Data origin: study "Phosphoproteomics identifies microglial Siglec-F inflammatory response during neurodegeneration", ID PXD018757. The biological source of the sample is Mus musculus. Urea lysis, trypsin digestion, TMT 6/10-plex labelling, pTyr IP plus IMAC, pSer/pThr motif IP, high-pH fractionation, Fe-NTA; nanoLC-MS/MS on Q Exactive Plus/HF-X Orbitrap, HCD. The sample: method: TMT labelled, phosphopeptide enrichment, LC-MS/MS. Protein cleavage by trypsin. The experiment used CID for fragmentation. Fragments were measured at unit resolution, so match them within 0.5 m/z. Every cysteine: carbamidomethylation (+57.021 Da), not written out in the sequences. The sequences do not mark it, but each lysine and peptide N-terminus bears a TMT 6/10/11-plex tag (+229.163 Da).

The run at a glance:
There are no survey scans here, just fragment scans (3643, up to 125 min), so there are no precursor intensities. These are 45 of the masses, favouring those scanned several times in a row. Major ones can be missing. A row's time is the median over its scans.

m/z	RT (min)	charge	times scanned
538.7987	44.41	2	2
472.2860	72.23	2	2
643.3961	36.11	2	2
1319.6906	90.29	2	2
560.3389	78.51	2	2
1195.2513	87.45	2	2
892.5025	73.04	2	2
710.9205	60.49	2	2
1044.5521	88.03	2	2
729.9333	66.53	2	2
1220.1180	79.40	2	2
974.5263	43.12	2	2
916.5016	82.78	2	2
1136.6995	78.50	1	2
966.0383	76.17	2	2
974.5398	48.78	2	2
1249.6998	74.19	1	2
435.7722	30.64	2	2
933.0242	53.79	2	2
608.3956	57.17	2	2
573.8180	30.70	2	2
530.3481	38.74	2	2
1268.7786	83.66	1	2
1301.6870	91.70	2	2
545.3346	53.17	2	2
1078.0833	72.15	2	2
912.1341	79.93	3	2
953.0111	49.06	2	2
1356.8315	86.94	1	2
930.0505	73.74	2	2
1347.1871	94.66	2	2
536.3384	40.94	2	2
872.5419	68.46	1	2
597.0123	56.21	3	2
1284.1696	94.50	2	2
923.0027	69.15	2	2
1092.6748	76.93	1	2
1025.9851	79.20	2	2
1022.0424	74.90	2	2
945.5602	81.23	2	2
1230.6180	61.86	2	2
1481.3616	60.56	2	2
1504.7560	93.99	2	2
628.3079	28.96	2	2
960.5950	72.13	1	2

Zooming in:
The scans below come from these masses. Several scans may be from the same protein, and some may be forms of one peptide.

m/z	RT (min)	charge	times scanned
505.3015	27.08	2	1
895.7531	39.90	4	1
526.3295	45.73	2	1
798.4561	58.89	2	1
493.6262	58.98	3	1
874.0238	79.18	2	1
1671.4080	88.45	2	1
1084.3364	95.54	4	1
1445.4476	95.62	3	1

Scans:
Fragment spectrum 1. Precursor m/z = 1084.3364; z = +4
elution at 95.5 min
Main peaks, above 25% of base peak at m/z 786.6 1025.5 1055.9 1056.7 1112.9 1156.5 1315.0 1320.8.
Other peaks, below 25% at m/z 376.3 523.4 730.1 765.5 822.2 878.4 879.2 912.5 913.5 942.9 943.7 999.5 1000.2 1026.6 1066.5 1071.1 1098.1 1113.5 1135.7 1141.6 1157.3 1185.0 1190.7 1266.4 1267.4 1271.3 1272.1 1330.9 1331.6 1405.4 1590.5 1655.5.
What each peak is:
  376.3 y1
  523.4 y2
  730.1 b10²⁺
  765.5 y4
  786.6 b11²⁺
  822.2 b12²⁺
  878.4 b13²⁺
  912.5 y5
  913.5 y5 M+1
  942.9 b14²⁺
  999.5 b15²⁺
  1025.5 y6
  1026.6 y6 M+1
  1055.9 y16²⁺ or b16²⁺
  1112.9 y17²⁺
  1113.5 b17²⁺
  1156.5 b18²⁺
  1185.0 b19²⁺
  1331.6 b21²⁺ or a9
  1655.5 b27²⁺
Peptide candidates:
1. KPPTFGDASVIALELLNSGYEFDEGSIIFNQFK | very high, 99%
Source protein: ATP synthase F(1) complex subunit gamma, mitochondrial (Atp5f1c, Q91VR2)

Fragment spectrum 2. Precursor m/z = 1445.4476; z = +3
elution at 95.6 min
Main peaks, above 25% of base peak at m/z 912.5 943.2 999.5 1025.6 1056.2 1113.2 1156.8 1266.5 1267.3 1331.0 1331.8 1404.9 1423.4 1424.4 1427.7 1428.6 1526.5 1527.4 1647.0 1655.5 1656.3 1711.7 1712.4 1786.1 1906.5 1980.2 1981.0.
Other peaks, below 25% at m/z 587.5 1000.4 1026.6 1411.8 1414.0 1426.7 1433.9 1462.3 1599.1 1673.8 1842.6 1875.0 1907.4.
Same neutral mass as scan 1, at another charge and at about the same time. The peaks in common include scan 1's b14²⁺, b15²⁺, b17²⁺, b18²⁺, b27²⁺, y5 and y6.
What each peak is:
  587.5 b1
  912.5 y5
  943.2 b14²⁺
  999.5 b15²⁺
  1025.6 y6
  1026.6 y6 M+1
  1056.2 b16²⁺
  1113.2 b17²⁺
  1156.8 b18²⁺
  1266.5 b20²⁺
  1331.0 b21²⁺
  1404.9 b22²⁺
  1411.8 y10
  1462.3 b23²⁺
  1526.5 y11 or b24²⁺
  1599.1 b26²⁺
  1655.5 b27²⁺
  1673.8 y12
  1711.7 b28²⁺
  1842.6 b30²⁺
  1906.5 b31²⁺
  1980.2 b32²⁺
Peptide candidates:
1. KPPTFGDASVIALELLNSGYEFDEGSIIFNQFK | very high, 99%
Source protein: ATP synthase F(1) complex subunit gamma, mitochondrial (Atp5f1c, Q91VR2)

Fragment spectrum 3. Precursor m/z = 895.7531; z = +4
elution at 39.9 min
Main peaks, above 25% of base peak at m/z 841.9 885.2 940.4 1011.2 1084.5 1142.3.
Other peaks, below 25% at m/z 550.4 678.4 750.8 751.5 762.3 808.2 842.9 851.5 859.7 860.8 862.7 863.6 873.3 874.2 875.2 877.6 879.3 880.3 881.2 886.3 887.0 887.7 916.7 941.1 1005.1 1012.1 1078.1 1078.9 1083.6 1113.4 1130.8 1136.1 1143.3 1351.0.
What each peak is:
  550.4 y3
  762.3 y5
  875.2 b14²⁺
  916.7 y13²⁺
  940.4 b22³⁺
  1011.2 b24³⁺
Peptide candidates:
1. TPALSPQRPLTTQQPQSGTLKEPDSSK | low, 60%
2. other | low, 40%
Source protein: Synapsin-2 (Syn2, Q64332), if the peptide is right

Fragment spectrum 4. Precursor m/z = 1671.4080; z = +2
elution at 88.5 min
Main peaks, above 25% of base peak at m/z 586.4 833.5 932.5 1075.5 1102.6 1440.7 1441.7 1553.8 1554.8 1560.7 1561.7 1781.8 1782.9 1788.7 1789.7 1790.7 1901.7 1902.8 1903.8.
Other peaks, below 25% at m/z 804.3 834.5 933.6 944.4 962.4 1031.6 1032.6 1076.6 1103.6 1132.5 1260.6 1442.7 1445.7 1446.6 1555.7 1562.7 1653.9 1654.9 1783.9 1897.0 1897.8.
What each peak is:
  586.4 b3
  804.3 b5
  833.5 y7
  834.5 y7 M+1
  932.5 y8
  933.6 y8 M+1
  944.4 b7-H2O
  962.4 b7
  1031.6 y9
  1032.6 y9 M+1
  1075.5 b8
  1076.6 b8 M+1
  1102.6 y10
  1103.6 y10 M+1
  1132.5 b9
  1260.6 b10
  1440.7 y13
  1441.7 y13 M+1
  1445.7 b12
  1446.6 b12 M+1
  1553.8 y14
  1554.8 y14 M+1
  1560.7 b13
  1561.7 b13 M+1
  1781.8 y16
  1782.9 y16 M+1
  1788.7 b15
  1789.7 b15 M+1
  1897.0 y17
  1897.8 y17 M+1
  1901.7 b16
  1902.8 b16 M+1
Peptide candidates:
1. LQDAFSAIGQNADLDLPQIAVVGGQSAGK | very high, 99%
Source protein: Dynamin-1 (Dnm1, P39053)

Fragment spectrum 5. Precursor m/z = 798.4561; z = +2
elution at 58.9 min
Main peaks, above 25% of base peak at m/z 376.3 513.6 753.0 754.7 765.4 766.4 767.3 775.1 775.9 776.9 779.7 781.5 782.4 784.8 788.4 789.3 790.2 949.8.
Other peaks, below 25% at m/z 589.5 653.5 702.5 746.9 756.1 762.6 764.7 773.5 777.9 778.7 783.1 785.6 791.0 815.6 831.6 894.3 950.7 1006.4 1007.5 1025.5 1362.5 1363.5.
What each peak is: no assignments
Peptide candidates: unknown

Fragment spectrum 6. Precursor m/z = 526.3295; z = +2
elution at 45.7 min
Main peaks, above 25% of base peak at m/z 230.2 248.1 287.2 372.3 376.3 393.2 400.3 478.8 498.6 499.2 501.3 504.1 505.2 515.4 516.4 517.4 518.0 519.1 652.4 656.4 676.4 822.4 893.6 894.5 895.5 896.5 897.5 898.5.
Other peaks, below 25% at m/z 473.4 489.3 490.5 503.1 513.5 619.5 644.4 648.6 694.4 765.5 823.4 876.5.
What each peak is: no assignments
Peptide candidates: unassigned

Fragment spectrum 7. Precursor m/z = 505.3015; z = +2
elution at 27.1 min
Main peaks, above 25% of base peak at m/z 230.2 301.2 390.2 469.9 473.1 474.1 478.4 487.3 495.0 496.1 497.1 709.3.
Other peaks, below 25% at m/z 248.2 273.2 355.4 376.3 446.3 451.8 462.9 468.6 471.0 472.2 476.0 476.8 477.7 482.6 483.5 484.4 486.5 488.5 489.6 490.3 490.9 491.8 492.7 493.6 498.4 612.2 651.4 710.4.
What each peak is:
  273.2 a1
  301.2 b1
  355.4 y7²⁺
  495.0 b3
  496.1 prec-H2O²⁺
  612.2 y6
  651.4 b5
  709.3 y7
  710.4 y7 M+1
Peptide candidates:
1. APPGVPSR | low, 40%
2. other | low, 60%
Source protein: a variant or close relative of Dynamin-1 (Dnm1, P39053), if the peptide is right

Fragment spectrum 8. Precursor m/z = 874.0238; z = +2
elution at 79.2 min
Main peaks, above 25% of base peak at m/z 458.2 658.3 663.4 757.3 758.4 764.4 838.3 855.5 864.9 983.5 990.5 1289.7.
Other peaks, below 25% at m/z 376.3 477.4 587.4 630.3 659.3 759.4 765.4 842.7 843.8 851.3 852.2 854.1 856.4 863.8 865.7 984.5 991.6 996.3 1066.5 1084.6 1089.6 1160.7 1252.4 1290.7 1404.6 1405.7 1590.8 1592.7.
What each peak is:
  376.3 y1
  458.2 b2
  477.4 y2
  587.4 b3
  630.3 a4
  658.3 b4
  659.3 b4 M+1
  663.4 y3
  757.3 b5
  758.4 b5 M+1
  764.4 y4
  765.4 y4 M+1
  864.9 prec-H2O²⁺
  983.5 b7
  984.5 b7 M+1
  990.5 y6
  991.6 y6 M+1
  1066.5 b8-H2O
  1084.6 b8
  1089.6 y7
  1160.7 y8
  1289.7 y9
  1290.7 y9 M+1
  1404.6 y10
  1405.7 y10 M+1
Peptide candidates:
1. IDEAVLITWTK | very high, 99%
Source protein: Hexokinase-1 (Hk1, P17710)

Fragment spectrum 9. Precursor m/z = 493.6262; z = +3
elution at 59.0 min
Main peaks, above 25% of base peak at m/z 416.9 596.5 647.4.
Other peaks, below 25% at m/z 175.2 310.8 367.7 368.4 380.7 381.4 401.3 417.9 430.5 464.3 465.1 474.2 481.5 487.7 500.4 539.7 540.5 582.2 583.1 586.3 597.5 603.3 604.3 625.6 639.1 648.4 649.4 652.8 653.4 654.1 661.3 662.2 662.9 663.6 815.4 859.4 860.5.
What each peak is:
  175.2 y1
  310.8 b3²⁺
  401.3 y3
  416.9 b5²⁺
  464.3 b2
  500.4 y4
  539.7 b7²⁺
  596.5 b8²⁺
  603.3 b3-NH3
  604.3 b3-NH3 M+1
  647.4 y5
  648.4 y5 M+1
  652.8 b9²⁺
  859.4 y7
  860.5 y7 M+1
Peptide candidates:
1. SFRPDFVLIR | very high, 99%
Source protein: Synapsin-2 (Syn2, Q64332)

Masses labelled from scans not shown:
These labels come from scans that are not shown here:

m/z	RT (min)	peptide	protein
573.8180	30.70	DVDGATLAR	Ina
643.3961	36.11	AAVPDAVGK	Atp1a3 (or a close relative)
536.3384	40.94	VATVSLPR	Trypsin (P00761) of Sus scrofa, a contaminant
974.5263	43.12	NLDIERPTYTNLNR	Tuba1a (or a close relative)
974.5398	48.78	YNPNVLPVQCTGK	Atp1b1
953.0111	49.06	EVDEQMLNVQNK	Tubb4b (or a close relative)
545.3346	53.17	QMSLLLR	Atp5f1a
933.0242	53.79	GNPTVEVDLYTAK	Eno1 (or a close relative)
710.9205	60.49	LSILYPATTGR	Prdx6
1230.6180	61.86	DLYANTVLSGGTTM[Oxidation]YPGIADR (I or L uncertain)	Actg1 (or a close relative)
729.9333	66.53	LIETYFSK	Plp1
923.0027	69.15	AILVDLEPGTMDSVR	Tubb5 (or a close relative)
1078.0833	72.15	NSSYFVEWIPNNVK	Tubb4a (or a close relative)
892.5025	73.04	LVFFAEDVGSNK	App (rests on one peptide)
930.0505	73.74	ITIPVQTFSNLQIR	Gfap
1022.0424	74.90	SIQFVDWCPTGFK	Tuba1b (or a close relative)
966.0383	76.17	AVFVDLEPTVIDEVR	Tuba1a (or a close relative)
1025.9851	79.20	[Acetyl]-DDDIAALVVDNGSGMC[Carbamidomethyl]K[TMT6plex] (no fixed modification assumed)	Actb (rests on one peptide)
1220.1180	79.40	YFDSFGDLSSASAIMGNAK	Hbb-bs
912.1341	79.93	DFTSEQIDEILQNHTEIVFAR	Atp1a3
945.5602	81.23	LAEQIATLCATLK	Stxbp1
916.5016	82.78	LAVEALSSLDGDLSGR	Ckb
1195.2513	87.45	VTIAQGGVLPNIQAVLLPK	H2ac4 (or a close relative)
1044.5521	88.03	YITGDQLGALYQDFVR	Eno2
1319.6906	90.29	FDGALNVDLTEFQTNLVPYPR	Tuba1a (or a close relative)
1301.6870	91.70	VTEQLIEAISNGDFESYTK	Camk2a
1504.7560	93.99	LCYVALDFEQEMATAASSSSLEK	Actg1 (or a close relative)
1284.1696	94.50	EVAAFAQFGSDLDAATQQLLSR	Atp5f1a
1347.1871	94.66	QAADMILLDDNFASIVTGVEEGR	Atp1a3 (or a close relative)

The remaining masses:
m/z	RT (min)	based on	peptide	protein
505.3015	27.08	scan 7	APPGVPSR (only a guess)	a variant or close relative of Dnm1, if the peptide is right
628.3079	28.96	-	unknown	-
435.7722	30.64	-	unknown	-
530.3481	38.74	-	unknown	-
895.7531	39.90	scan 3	TPALSPQRPLTTQQPQSGTLKEPDSSK (uncertain)	Syn2, if the peptide is right
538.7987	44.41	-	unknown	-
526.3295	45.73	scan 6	unknown	-
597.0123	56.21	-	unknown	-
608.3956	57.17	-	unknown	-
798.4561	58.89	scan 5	unknown	-
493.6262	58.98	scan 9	SFRPDFVLIR	Syn2
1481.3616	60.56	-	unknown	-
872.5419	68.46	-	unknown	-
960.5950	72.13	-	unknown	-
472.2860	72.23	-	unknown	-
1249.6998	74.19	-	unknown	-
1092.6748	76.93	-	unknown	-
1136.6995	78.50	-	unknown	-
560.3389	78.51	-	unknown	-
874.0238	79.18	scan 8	IDEAVLITWTK	Hk1
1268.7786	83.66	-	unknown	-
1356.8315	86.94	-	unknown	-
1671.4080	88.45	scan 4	LQDAFSAIGQNADLDLPQIAVVGGQSAGK	Dnm1
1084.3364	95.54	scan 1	KPPTFGDASVIALELLNSGYEFDEGSIIFNQFK	Atp5f1c
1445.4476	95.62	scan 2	KPPTFGDASVIALELLNSGYEFDEGSIIFNQFK	Atp5f1c